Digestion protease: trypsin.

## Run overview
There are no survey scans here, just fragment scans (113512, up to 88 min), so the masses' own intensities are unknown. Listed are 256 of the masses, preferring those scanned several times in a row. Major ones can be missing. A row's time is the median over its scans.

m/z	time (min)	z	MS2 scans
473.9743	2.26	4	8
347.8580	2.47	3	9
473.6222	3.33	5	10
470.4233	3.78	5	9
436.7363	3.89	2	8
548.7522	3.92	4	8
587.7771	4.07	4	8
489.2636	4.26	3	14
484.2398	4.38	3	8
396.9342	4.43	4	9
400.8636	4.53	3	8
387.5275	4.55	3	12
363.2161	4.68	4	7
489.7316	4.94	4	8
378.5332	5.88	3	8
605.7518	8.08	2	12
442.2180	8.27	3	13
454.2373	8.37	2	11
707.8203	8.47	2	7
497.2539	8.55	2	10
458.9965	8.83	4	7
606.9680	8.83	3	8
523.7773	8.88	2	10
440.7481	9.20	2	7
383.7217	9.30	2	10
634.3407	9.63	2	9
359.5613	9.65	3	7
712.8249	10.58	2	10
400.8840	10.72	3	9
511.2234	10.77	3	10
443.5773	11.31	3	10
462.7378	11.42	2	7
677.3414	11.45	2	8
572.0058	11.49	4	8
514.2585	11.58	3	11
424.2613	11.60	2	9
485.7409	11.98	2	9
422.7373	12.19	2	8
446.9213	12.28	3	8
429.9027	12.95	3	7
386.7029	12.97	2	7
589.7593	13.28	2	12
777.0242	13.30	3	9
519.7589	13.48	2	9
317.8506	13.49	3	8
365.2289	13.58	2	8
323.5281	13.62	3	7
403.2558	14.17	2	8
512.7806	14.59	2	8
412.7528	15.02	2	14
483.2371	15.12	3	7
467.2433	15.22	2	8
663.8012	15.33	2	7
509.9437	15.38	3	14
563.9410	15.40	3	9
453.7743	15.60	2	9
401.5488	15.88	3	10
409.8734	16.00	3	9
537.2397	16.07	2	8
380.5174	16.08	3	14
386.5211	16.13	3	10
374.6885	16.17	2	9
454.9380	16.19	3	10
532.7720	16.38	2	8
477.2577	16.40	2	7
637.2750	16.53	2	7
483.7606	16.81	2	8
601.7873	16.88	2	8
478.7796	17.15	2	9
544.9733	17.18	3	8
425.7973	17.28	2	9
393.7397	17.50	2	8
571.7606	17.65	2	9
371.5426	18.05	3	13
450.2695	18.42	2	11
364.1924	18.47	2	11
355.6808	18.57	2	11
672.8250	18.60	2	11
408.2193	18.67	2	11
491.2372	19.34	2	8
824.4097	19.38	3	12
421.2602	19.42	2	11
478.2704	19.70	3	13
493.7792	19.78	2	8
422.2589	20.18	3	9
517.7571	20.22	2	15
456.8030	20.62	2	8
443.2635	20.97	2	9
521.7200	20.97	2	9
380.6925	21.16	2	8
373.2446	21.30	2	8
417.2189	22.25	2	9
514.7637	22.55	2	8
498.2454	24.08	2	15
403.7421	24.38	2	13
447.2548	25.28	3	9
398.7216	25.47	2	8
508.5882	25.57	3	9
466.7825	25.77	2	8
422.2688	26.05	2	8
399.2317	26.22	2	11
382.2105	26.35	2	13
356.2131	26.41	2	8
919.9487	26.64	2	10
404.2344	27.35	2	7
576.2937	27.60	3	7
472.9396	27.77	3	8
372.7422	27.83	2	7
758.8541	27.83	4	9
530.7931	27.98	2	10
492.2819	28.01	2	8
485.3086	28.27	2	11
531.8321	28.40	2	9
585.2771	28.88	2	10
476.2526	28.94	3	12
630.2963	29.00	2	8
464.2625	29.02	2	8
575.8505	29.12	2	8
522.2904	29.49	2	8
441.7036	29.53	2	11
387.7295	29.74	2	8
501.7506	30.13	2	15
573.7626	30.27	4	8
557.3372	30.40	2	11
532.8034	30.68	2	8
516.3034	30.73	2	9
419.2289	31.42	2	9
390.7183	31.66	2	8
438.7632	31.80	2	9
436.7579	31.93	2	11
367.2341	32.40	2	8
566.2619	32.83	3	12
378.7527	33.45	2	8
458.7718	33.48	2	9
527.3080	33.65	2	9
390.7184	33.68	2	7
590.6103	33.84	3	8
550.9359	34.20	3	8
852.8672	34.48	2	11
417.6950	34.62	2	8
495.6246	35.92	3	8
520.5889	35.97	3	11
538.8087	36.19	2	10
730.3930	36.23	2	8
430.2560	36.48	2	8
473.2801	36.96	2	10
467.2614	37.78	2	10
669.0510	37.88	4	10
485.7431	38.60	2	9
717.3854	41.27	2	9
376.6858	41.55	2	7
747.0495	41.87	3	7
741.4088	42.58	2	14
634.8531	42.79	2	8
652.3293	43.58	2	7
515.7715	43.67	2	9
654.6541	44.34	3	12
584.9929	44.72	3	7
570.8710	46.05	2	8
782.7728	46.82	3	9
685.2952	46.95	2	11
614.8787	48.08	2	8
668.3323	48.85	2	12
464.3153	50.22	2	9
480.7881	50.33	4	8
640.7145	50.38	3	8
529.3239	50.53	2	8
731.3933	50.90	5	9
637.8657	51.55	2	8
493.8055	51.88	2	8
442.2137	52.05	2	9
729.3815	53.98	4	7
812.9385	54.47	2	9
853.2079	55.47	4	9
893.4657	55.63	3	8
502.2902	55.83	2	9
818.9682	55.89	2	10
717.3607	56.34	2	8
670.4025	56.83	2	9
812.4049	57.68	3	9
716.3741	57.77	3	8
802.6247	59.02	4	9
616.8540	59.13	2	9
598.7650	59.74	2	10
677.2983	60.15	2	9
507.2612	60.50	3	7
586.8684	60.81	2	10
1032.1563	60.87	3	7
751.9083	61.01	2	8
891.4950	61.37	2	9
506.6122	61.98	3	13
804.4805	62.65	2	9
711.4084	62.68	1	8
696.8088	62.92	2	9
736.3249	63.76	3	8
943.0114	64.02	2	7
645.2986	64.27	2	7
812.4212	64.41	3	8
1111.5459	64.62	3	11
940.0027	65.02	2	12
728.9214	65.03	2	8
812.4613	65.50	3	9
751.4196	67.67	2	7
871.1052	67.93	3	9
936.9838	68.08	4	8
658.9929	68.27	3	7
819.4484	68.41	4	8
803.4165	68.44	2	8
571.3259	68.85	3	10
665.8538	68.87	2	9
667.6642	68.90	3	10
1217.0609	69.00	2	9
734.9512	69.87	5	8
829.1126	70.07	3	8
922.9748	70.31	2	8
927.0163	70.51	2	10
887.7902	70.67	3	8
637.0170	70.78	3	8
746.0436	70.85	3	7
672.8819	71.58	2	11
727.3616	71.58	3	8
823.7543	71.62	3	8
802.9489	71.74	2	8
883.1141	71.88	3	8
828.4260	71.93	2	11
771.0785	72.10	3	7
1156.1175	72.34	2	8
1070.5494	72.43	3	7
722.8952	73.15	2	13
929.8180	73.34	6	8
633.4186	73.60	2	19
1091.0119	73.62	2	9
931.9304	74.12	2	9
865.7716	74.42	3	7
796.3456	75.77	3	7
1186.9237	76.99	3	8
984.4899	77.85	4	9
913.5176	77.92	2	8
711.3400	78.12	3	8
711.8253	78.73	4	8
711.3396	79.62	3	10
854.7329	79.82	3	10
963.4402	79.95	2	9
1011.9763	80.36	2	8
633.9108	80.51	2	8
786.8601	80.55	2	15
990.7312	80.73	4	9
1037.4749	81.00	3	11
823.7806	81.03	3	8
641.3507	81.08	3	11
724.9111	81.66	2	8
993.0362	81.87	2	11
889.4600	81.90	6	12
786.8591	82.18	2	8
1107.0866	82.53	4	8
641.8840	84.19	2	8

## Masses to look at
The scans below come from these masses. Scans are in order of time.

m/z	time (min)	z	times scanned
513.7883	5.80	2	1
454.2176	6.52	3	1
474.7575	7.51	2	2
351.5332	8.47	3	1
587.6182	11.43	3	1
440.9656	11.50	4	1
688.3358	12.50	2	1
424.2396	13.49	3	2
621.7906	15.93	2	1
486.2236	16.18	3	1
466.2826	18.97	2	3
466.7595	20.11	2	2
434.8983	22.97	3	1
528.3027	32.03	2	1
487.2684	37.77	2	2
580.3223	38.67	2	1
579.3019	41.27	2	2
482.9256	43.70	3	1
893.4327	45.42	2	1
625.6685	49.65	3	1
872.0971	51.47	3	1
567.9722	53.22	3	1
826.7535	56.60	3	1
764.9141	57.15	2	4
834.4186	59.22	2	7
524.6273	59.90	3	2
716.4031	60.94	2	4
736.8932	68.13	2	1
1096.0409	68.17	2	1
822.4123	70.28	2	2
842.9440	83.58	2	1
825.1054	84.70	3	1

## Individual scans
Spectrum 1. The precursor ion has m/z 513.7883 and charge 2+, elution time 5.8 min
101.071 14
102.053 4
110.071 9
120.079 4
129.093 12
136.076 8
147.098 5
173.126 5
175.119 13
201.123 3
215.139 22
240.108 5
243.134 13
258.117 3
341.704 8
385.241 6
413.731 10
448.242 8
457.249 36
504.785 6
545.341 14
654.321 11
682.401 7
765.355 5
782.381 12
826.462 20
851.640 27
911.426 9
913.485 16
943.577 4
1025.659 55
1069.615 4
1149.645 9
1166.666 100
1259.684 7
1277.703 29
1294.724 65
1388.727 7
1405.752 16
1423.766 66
Peaks accounted for:
110.071	imm(H)
173.126	a2
175.119	y1
201.123	b2
341.704	y6^2+
413.731	y8^2+
448.242	y9-H2O^2+
457.249	y9^2+
504.785	precursor-H2O^2+
545.341	y5
682.401	y6
826.462	y8
913.485	y9
Proposed sequence: ISGSHSGLIR (almost certain, 99%)

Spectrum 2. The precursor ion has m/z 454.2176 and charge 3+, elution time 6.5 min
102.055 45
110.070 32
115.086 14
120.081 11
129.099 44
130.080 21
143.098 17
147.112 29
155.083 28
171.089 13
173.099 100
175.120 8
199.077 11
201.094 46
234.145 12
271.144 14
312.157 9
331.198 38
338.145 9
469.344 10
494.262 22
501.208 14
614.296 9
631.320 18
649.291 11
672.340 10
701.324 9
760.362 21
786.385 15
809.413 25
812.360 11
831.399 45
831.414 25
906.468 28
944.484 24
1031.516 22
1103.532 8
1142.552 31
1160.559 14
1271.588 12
Peaks accounted for:
102.055	imm(E)
110.070	imm(H)
147.112	y1
234.145	y2
331.198	y3
338.145	internal-AEH
494.262	y4
501.208	internal-AEHY
614.296	y5-NH3
631.320	y5
760.362	y6
831.399	y7
944.484	y8
1031.516	y9
1142.552	y10-H2O
1160.559	y10
1271.588	y11-H2O
Proposed sequence: AEESLAEHYPSK (almost certain, 99%)

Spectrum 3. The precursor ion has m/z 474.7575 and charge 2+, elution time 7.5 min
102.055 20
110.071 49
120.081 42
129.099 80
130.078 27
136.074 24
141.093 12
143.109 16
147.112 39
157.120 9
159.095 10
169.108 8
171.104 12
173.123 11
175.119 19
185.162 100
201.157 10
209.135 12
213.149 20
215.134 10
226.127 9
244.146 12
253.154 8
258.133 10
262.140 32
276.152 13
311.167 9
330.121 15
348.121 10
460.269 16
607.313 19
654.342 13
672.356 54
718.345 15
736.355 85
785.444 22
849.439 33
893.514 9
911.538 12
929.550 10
Peaks accounted for:
102.055	imm(E)
147.112	y1
185.162	a2
276.152	y2
348.121	internal-EM[Oxidation]A
607.313	y5
672.356	y6-CH4SO
718.345	y6-H2O
736.355	y6
785.444	y7-CH4SO
849.439	y7
Proposed sequence: VIEM[Oxidation]ALEK (almost certain, 99%)

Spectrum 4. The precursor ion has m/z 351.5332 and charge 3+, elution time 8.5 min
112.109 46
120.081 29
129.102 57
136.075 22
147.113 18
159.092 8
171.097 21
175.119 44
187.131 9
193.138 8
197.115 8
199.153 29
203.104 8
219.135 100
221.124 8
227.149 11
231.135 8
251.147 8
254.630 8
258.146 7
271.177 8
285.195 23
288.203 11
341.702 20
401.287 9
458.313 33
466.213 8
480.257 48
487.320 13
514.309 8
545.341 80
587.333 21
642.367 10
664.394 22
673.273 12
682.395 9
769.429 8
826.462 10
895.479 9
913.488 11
Relative to scan 1, this peptide measures about 26.02 Da heavier. The peaks in common include that scan's y1, y5, y6, y6^2+, y8 and y9.
Peaks accounted for:
175.119	y1
254.630	b5^2+
258.146	internal-SGL
271.177	y2-NH3
288.203	y2
341.702	y6^2+
401.287	y3
458.313	y4
545.341	y5
664.394	y6-H2O
682.395	y6
769.429	y7
826.462	y8
895.479	y9-H2O
913.488	y9
Proposed sequence: [Delta:H(2)C(2)]-ISGSHSGLIR (highly likely, 85%)

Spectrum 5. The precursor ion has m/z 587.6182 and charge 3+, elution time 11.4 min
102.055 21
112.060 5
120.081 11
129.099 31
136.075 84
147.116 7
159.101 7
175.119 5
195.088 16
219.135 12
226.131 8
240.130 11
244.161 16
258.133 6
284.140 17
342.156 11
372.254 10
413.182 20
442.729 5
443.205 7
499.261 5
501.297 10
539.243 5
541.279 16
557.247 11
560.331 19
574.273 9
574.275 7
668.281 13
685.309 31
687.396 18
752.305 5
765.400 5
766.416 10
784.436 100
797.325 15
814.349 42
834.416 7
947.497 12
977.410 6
Peaks accounted for:
102.055	imm(E)
120.081	imm(F)
136.075	imm(Y)
195.088	b2
284.140	internal-PW
342.156	b3
372.254	y3
413.182	internal-PWE
443.205	b4
501.297	y4
539.243	b5-H2O
541.279	internal-PWEK
557.247	b5
668.281	b6-NH3
685.309	b6
766.416	y6-H2O
784.436	y6
797.325	b7-NH3
814.349	b7
947.497	y7
977.410	b8
Proposed sequence: GHFTNQEYPWEKPK (almost certain, 99%)

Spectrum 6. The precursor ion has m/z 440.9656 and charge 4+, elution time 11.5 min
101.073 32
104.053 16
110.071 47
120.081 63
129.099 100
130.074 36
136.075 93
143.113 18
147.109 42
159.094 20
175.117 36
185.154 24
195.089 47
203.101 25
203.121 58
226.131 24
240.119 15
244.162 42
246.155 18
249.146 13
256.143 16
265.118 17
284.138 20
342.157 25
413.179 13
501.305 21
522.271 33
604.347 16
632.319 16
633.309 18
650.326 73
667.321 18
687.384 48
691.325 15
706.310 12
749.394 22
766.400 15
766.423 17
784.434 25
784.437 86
Same neutral mass as scan 5, at another charge and at about the same time. The peaks in common include scan 5's b2, b3, y4 and y6.
Peaks accounted for:
110.071	imm(H)
120.081	imm(F)
136.075	imm(Y)
159.094	imm(W)
195.089	b2
244.162	y2
342.157	b3
501.305	y4
687.384	y5
766.423	y6-H2O
784.434	y6
Proposed sequence: GHFTNQEYPWEKPK (highly likely, 90%)

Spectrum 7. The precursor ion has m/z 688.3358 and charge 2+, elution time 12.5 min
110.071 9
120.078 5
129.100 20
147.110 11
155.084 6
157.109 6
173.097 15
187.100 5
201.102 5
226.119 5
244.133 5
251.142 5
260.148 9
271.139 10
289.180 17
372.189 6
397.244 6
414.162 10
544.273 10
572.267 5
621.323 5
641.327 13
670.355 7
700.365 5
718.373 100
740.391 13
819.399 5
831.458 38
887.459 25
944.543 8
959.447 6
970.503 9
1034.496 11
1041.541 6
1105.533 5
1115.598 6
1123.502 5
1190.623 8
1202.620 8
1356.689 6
Peaks accounted for:
110.071	imm(H)
120.078	imm(F)
271.139	b3
641.327	y5
740.391	y6
887.459	y7
970.503	y8-CH4SO
1034.496	y8
1041.541	y9-CH4SO
1105.533	y9
Proposed sequence: VGNAM[Oxidation]FVDEHLK (highly likely, 90%)

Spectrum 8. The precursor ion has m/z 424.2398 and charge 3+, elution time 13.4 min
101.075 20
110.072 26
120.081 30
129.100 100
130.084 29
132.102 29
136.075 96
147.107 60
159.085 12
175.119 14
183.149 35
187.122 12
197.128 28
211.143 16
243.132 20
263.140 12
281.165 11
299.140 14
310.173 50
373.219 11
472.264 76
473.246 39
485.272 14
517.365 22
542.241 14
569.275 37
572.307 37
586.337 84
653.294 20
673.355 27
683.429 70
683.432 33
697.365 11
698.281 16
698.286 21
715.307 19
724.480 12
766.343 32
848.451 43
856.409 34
Peaks accounted for:
130.084	y1-NH3
136.075	imm(Y)
310.173	y2
472.264	b8-H2O^2+
485.272	b4
572.307	y4
673.355	y5
Proposed sequence: IKENLTVYYK (highly likely, 95%)

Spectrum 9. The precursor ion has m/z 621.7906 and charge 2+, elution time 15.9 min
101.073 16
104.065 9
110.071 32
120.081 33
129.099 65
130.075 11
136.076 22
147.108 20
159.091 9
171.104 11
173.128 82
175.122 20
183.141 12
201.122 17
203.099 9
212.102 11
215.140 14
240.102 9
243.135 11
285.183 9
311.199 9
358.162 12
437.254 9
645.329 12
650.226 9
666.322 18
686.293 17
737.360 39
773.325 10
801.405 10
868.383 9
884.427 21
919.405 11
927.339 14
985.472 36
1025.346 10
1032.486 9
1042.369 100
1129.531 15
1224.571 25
Peaks accounted for:
101.073	a1
120.081	imm(F)
136.076	imm(Y)
175.122	y1
240.102	b2-H2O
437.254	y3
666.322	y5
737.360	y6
884.427	y7
985.472	y8
Proposed sequence: QETFANDYVR (almost certain, 99%)

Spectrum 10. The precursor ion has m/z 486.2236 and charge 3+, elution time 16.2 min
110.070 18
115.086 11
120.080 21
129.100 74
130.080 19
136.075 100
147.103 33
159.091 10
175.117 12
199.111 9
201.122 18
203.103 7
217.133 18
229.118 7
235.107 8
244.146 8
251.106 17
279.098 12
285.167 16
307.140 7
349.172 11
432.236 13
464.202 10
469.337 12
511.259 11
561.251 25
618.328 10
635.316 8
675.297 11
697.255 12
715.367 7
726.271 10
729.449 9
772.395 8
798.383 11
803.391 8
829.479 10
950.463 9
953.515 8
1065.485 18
Peaks accounted for:
120.080	imm(F)
136.075	imm(Y)
251.106	a2
279.098	b2
349.172	y3
464.202	y4
561.251	y5
675.297	y6
803.391	y7
950.463	y8
1065.485	y9
Proposed sequence: YDLDFKNPN[Deamidated]SDK (almost certain, 98%)

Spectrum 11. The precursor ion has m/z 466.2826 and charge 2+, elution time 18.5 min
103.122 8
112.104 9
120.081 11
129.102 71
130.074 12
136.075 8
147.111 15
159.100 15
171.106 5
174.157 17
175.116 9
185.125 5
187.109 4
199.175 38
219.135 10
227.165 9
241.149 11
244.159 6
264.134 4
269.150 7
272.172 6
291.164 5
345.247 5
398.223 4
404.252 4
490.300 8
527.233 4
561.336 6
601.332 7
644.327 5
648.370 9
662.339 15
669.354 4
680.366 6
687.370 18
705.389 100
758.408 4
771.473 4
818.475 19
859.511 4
Peaks accounted for:
175.116	y1
490.300	y4
561.336	y5
648.370	y6
705.389	y7
818.475	y8
Proposed sequence: LLGSALTTR (almost certain, 99%)

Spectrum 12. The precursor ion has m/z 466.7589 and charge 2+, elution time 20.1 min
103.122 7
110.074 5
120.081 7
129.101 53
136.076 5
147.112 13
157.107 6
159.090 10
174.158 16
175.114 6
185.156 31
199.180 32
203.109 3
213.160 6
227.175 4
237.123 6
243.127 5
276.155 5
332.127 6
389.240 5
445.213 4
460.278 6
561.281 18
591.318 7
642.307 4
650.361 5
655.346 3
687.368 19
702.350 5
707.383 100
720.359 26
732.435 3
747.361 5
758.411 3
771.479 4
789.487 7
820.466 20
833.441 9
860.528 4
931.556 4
Against scan 3, the neutral mass is about 16.00 Da lighter. The peaks in common include scan 3's y1 and y2. Shifted by that mass: that scan's y5 to 591.318, y6 to 720.359, y7 to 833.441.
Peaks accounted for:
129.101	y1-H2O
147.112	y1
213.160	b2
276.155	y2
389.240	y3
460.278	y4
591.318	y5
702.350	y6-H2O
720.359	y6
833.441	y7
Proposed sequence: VIEMALEK (almost certain, 99%)

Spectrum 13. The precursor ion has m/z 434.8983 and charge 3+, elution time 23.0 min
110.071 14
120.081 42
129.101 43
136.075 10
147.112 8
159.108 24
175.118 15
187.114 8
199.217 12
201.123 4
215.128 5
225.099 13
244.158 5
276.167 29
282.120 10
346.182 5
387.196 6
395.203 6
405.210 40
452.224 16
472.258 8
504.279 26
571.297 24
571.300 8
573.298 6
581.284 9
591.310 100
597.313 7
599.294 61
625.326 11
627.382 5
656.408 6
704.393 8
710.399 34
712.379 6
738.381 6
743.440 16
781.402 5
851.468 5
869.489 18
Peaks accounted for:
110.071	imm(H)
120.081	imm(F)
175.118	y1
201.123	internal-IS
225.099	b2
276.167	y2
282.120	b3
387.196	y3-H2O
395.203	b4
405.210	y3
452.224	b5
504.279	y4
571.300	a6
573.298	y5-H2O
581.284	b6-H2O
591.310	y5
599.294	b6
704.393	y6
712.379	b7
781.402	b8-H2O
851.468	y7
Proposed sequence: SHGIGFISVETR (almost certain, 99%)

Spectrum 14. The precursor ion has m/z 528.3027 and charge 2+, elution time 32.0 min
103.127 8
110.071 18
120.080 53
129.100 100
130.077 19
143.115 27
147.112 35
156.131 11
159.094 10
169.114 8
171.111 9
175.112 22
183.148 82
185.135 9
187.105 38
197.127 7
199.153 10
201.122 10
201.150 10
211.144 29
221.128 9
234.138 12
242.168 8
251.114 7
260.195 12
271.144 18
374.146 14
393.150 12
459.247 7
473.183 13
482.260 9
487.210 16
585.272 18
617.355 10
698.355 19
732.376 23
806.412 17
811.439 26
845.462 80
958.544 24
Peaks accounted for:
147.112	y1
183.148	a2
211.144	b2
260.195	y2
473.183	internal-DEEV
617.355	y5
732.376	y6
845.462	y7
958.544	y8
Proposed sequence: PIIDEEVLK (almost certain, 99%)

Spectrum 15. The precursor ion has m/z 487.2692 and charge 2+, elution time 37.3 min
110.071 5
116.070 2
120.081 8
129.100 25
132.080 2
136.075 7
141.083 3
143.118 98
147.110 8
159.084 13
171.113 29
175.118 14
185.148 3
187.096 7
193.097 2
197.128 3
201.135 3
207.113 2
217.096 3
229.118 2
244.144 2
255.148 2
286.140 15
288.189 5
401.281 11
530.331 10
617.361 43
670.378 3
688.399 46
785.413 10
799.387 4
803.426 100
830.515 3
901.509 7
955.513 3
Peaks accounted for:
143.118	a2
171.113	b2
175.118	y1
229.118	internal-LD
286.140	b3
530.331	y4
617.361	y5
688.399	y6
785.413	y7-H2O
803.426	y7
Proposed sequence: GLDASELLR (almost certain, 99%)

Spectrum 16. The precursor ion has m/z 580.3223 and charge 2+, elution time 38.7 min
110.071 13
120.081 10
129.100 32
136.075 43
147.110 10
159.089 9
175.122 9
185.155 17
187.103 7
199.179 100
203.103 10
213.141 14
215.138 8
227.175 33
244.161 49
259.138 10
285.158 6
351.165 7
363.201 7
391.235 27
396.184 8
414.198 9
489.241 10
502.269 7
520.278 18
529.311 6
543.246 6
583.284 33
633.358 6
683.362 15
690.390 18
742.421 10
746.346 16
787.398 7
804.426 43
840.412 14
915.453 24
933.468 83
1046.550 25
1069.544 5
Peaks accounted for:
120.081	imm(F)
199.179	a2
227.175	b2
285.158	internal-NGI
391.235	y3
414.198	internal-LENG
502.269	y4-H2O
520.278	y4
633.358	y5
690.390	y6
787.398	y7-NH3
804.426	y7
915.453	y8-H2O
933.468	y8
1046.550	y9
Proposed sequence: LLENGIEFPK (almost certain, 99%)

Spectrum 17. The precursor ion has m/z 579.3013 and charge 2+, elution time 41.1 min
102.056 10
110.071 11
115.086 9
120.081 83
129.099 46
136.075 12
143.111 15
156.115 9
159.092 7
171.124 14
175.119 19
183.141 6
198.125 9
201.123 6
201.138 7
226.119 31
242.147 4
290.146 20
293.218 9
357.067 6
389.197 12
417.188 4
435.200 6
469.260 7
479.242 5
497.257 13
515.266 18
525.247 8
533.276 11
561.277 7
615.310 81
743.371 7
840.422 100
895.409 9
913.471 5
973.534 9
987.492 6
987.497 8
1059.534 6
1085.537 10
Peaks accounted for:
120.081	imm(F)
175.119	y1
198.125	internal-PQ-CO
226.119	internal-PQ
290.146	y2
615.310	y5
743.371	y6
840.422	y7
987.492	y8
Proposed sequence: GLFPQPLDDR (almost certain, 99%)

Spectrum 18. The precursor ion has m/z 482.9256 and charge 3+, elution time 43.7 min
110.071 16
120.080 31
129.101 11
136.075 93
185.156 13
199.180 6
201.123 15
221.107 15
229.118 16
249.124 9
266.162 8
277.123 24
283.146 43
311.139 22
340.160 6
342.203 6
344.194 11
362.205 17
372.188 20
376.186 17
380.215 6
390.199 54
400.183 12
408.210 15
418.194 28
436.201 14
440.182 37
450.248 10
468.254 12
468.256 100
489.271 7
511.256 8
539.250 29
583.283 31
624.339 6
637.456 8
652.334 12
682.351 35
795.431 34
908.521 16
Peaks accounted for:
110.071	imm(H)
120.080	imm(F)
129.101	y1-H2O
136.075	imm(Y)
201.123	internal-EV-CO
229.118	internal-EV
266.162	y2-H2O
283.146	a2
311.139	b2
342.203	internal-EVI
376.186	internal-FEV
440.182	b3
450.248	y4-H2O
468.256	y4
489.271	internal-FEVI
511.256	a4
539.250	b4
583.283	y5
624.339	a5
652.334	b5
682.351	y6
795.431	y7
908.521	y8
Proposed sequence: YFEVILVDPSHK (almost certain, 99%)

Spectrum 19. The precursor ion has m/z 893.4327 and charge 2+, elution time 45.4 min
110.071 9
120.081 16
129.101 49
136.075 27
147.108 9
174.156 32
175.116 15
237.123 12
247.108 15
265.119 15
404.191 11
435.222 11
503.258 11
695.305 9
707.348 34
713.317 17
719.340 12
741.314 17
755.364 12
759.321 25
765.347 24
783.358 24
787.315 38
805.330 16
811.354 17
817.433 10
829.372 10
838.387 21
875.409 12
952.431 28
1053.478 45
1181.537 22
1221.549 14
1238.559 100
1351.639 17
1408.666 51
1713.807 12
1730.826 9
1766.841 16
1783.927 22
Peaks accounted for:
120.081	imm(F)
136.075	imm(Y)
175.116	y1
237.123	a2
247.108	b2-H2O
265.119	b2
404.191	y3
435.222	b4
503.258	y4
707.348	y6
838.387	y7
952.431	y8
1053.478	y9
1181.537	y10
1238.559	y11
1351.639	y12
1408.666	y13
Proposed sequence: YTIGLGQTNMGFVNDR (almost certain, 99%)

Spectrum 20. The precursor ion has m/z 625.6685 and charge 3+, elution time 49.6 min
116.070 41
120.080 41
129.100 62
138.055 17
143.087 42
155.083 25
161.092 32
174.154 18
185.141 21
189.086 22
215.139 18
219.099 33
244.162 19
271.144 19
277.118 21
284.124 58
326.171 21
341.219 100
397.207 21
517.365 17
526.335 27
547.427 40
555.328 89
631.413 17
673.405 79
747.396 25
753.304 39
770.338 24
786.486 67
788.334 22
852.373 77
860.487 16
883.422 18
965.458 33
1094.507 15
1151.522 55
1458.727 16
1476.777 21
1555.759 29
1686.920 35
Peaks accounted for:
120.080	imm(F)
161.092	a2
189.086	b2
244.162	y2
326.171	internal-PID
341.219	y3
526.335	y5
673.405	y6
786.486	y7
1476.777	y13
1686.920	y15
Proposed sequence: STPIDLDM[Oxidation]SILFGKPPK (highly likely, 90%)

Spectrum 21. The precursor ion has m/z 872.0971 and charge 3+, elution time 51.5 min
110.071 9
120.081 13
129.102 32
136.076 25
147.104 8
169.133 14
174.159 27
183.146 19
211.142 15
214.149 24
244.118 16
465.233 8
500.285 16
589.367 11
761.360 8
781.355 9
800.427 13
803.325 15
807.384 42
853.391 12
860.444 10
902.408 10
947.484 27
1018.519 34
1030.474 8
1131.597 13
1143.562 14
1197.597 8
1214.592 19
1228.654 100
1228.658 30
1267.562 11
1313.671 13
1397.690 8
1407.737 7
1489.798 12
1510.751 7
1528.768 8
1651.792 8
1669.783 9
Peaks accounted for:
136.076	imm(Y)
465.233	b4
860.444	y7
947.484	y8
1018.519	y9
1131.597	y10
1228.654	y11
1267.562	b12-H2O
Proposed sequence: LSYTPESDGYATVPLASDENLITR as its M+2 isotope (highly likely, 90%)

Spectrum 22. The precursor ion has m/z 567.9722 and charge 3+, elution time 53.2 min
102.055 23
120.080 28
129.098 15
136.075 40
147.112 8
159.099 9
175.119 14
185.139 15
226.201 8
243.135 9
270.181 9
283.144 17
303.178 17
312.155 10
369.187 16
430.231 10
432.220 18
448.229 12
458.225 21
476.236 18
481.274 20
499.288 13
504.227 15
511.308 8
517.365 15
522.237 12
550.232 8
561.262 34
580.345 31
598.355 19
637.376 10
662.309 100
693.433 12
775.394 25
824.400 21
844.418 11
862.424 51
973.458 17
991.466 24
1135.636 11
Peaks accounted for:
102.055	imm(E)
175.119	y1
243.135	internal-LE
270.181	internal-VGL
303.178	y2
312.155	b3-NH3
432.220	y3
481.274	b5-H2O
499.288	b5
561.262	y4
580.345	b6-H2O
598.355	b6
662.309	y5
693.433	b7-H2O
775.394	y6
844.418	y7-H2O
862.424	y7
973.458	y8-H2O
991.466	y8
Proposed sequence: QTVGLVLESLTEEQR (almost certain, 99%)

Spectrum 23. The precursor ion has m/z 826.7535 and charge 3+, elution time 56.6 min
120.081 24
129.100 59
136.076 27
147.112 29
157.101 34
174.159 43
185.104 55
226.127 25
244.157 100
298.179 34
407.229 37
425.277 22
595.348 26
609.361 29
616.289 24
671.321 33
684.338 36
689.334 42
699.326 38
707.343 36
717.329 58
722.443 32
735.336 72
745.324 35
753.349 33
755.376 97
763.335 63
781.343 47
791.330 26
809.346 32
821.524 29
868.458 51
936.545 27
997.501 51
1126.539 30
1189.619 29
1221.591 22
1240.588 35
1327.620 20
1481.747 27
Peaks accounted for: none made
Proposed sequence: no peptide assigned

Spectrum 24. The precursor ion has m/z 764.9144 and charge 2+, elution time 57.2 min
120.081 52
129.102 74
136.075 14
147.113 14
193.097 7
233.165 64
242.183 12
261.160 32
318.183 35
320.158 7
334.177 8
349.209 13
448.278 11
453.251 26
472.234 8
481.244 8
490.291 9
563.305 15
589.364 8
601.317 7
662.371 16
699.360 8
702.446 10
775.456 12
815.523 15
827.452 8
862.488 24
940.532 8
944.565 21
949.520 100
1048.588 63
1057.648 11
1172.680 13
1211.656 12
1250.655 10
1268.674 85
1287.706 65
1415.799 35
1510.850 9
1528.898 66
Peaks accounted for:
120.081	imm(F)
129.102	y1-H2O
136.075	imm(Y)
147.113	y1
233.165	a2
261.160	b2
318.183	b3
320.158	internal-GYV
334.177	internal-LGY
349.209	y3
448.278	y4
453.251	a4
481.244	b4
563.305	y5
662.371	y6
775.456	y7
862.488	y8
949.520	y9
1048.588	y10
1211.656	y11
1250.655	y12-H2O
1268.674	y12
Proposed sequence: FLGYVSSLVDVTTK (almost certain, 99%)

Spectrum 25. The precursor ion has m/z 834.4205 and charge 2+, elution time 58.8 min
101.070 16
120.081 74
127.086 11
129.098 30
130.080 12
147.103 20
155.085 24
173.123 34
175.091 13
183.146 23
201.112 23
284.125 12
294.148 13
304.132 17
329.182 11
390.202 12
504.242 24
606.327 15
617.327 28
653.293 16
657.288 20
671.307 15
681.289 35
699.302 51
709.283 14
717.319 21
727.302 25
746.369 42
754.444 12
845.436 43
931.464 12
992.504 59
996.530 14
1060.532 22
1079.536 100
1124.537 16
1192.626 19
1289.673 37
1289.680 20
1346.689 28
Peaks accounted for:
120.081	imm(F)
294.148	a3
304.132	b3-H2O
390.202	y3
504.242	y4
617.327	y5
746.369	y6
845.436	y7
992.504	y8
1079.536	y9
1192.626	y10
1289.673	y11
1346.689	y12
Proposed sequence: SSFGPLSFVELNNEK (almost certain, 99%)

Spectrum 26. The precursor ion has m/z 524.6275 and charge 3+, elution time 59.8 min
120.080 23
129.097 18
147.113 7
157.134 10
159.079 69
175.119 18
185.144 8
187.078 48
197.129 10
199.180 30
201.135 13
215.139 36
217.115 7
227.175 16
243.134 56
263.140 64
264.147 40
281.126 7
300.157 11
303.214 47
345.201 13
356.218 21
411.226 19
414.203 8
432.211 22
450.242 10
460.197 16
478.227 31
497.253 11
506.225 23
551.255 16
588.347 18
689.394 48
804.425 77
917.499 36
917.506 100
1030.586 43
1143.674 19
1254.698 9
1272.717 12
Peaks accounted for:
159.079	a2
175.119	y1
199.180	internal-LI-CO
215.139	internal-LE-CO
227.175	internal-LI
243.134	internal-LE
300.157	b3
303.214	y2
345.201	y6^2+
356.218	internal-LEL
588.347	y5
689.394	y6
804.425	y7
917.506	y8
1030.586	y9
1143.674	y10
1254.698	y11-H2O
1272.717	y11
Proposed sequence: DALELILDTGIDKR (almost certain, 99%)

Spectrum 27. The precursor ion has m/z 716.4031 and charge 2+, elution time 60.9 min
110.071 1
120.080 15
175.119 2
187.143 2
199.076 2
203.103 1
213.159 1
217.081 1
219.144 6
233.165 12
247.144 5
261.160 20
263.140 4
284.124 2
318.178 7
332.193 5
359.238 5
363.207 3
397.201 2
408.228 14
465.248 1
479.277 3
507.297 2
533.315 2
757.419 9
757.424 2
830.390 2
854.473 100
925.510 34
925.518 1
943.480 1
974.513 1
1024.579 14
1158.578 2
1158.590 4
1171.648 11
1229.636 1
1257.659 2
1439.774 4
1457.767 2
Peaks accounted for:
120.080	imm(F)
175.119	y1
233.165	a2
247.144	internal-FV
261.160	b2
359.238	y3
408.228	b3
507.297	b4
757.419	y7
854.473	y8
925.510	y9
1024.579	y10
1171.648	y11
Proposed sequence: FLFVAPPSVDALR (almost certain, 99%)

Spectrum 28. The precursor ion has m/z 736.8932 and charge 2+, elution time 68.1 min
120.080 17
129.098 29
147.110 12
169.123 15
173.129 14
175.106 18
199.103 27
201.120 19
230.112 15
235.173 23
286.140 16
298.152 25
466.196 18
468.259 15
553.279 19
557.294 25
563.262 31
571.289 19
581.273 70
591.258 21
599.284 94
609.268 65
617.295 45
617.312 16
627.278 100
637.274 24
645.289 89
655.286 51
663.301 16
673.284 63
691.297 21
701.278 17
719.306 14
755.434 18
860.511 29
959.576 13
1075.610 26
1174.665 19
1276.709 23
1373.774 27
Peaks accounted for: none made
Proposed sequence: unknown

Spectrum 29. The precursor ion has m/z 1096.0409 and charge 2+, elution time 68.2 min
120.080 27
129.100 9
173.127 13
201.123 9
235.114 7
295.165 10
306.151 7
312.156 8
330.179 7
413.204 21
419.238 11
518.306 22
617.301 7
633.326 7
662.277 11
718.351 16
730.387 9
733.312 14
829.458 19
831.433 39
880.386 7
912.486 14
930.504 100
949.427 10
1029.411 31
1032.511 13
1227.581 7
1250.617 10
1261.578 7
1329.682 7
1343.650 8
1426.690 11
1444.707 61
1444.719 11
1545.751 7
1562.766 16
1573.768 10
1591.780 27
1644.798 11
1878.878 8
Peaks accounted for:
120.080	imm(F)
173.127	internal-SL-CO
201.123	internal-SL
295.165	y2
312.156	internal-PVD
413.204	b4
419.238	internal-PHAI
518.306	internal-PHAIV
617.301	internal-PVDPHA
662.277	internal-PSNTDF
718.351	b7
831.433	b8
912.486	b9-H2O
930.504	b9
1261.578	y11
1329.682	b13
1426.690	b14-H2O
1444.707	b14
1573.768	b15-H2O
1591.780	b15
1644.798	b16-H2O
Proposed sequence: TPVDPHAIVPSNTDFAFSLY (highly likely, 90%)

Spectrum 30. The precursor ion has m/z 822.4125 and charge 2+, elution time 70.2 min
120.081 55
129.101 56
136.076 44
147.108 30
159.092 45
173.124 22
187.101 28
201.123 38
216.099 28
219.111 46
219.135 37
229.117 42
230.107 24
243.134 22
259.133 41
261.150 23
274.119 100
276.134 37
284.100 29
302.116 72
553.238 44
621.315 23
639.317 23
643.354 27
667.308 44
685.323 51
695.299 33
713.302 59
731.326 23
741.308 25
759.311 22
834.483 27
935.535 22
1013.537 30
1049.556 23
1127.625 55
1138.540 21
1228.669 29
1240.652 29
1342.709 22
Peaks accounted for:
120.081	imm(F)
159.092	imm(W)
274.119	a2
276.134	y2-H2O
284.100	b2-H2O
302.116	b2
643.354	y5
1127.625	y11
1138.540	b11
1228.669	y12
1342.709	y13
Proposed sequence: DWNTGSGLGLHIVQF (highly likely, 85%)

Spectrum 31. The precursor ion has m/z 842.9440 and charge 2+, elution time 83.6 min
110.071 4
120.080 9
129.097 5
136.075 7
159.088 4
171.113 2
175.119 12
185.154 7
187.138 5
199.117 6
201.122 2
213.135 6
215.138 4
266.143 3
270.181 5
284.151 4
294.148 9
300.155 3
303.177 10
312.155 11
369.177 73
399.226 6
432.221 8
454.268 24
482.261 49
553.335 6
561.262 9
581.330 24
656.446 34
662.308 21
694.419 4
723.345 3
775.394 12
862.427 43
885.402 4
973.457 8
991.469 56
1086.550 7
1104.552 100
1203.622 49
Against scan 22, this peptide measures about 17.02 Da lighter. The peaks in common include that scan's y1, y2, y3, y4, y5, y6, y7 and y8. Moved by the same mass: scan 22's b5 to 482.261, b6 to 581.330.
Peaks accounted for:
171.113	internal-GL
175.119	y1
201.122	internal-TV
215.138	internal-LT
270.181	internal-VGL
294.148	b3-H2O
303.177	y2
312.155	b3
369.177	b4
432.221	y3
454.268	a5
482.261	b5
553.335	a6
561.262	y4
581.330	b6
662.308	y5
694.419	b7
775.394	y6
862.427	y7
973.457	y8-H2O
991.469	y8
1086.550	y9-H2O
1104.552	y9
1203.622	y10
Proposed sequence: [Gln->pyro-Glu]-QTVGLVLESLTEEQR (almost certain, 99%)

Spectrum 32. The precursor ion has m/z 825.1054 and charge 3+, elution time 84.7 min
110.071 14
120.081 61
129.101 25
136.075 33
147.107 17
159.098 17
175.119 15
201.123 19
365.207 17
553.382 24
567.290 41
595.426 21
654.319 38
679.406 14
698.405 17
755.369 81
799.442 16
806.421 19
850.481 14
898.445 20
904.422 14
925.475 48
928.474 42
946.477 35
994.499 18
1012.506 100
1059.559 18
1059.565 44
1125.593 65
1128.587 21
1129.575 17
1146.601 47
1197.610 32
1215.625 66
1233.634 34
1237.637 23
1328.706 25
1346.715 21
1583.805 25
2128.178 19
Peaks accounted for:
120.081	imm(F)
175.119	y1
201.123	internal-SL
567.290	y5
654.319	y6
698.405	b6
755.369	y7
799.442	b7
925.475	y9
928.474	b8-H2O
946.477	b8
994.499	y10-H2O
1012.506	y10
1059.565	b9
1125.593	y11
1128.587	b10-H2O
1129.575	b10-NH3
1146.601	b10
1215.625	b11-H2O
1233.634	b11
1328.706	b12-H2O
1346.715	b12
Proposed sequence: RFPPSLTM[Oxidation]LSSILSVATSGFTSR as its M+2 isotope (almost certain, 99%)

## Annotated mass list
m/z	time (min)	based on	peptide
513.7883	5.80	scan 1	ISGSHSGLIR
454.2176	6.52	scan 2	AEESLAEHYPSK
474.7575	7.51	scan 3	VIEM[Oxidation]ALEK
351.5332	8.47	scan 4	[Delta:H(2)C(2)]-ISGSHSGLIR
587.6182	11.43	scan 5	GHFTNQEYPWEKPK
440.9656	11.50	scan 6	GHFTNQEYPWEKPK
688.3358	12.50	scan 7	VGNAM[Oxidation]FVDEHLK
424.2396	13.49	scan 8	IKENLTVYYK
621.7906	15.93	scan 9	QETFANDYVR
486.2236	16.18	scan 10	YDLDFKNPN[Deamidated]SDK
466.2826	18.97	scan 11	LLGSALTTR
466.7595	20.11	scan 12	VIEMALEK
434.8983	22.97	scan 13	SHGIGFISVETR
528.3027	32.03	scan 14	PIIDEEVLK
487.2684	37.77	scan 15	GLDASELLR
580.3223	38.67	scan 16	LLENGIEFPK
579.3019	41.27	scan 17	GLFPQPLDDR
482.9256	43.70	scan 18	YFEVILVDPSHK
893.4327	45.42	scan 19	YTIGLGQTNMGFVNDR
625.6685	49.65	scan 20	STPIDLDM[Oxidation]SILFGKPPK
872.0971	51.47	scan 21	LSYTPESDGYATVPLASDENLITR as its M+2 isotope
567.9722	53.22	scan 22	QTVGLVLESLTEEQR
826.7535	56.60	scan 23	unlabelled
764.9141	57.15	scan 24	FLGYVSSLVDVTTK
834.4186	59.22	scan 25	SSFGPLSFVELNNEK
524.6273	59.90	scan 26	DALELILDTGIDKR
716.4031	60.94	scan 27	FLFVAPPSVDALR
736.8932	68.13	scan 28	unlabelled
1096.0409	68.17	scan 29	TPVDPHAIVPSNTDFAFSLY
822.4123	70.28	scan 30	DWNTGSGLGLHIVQF
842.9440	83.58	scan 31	[Gln->pyro-Glu]-QTVGLVLESLTEEQR
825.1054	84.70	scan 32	RFPPSLTM[Oxidation]LSSILSVATSGFTSR as its M+2 isotope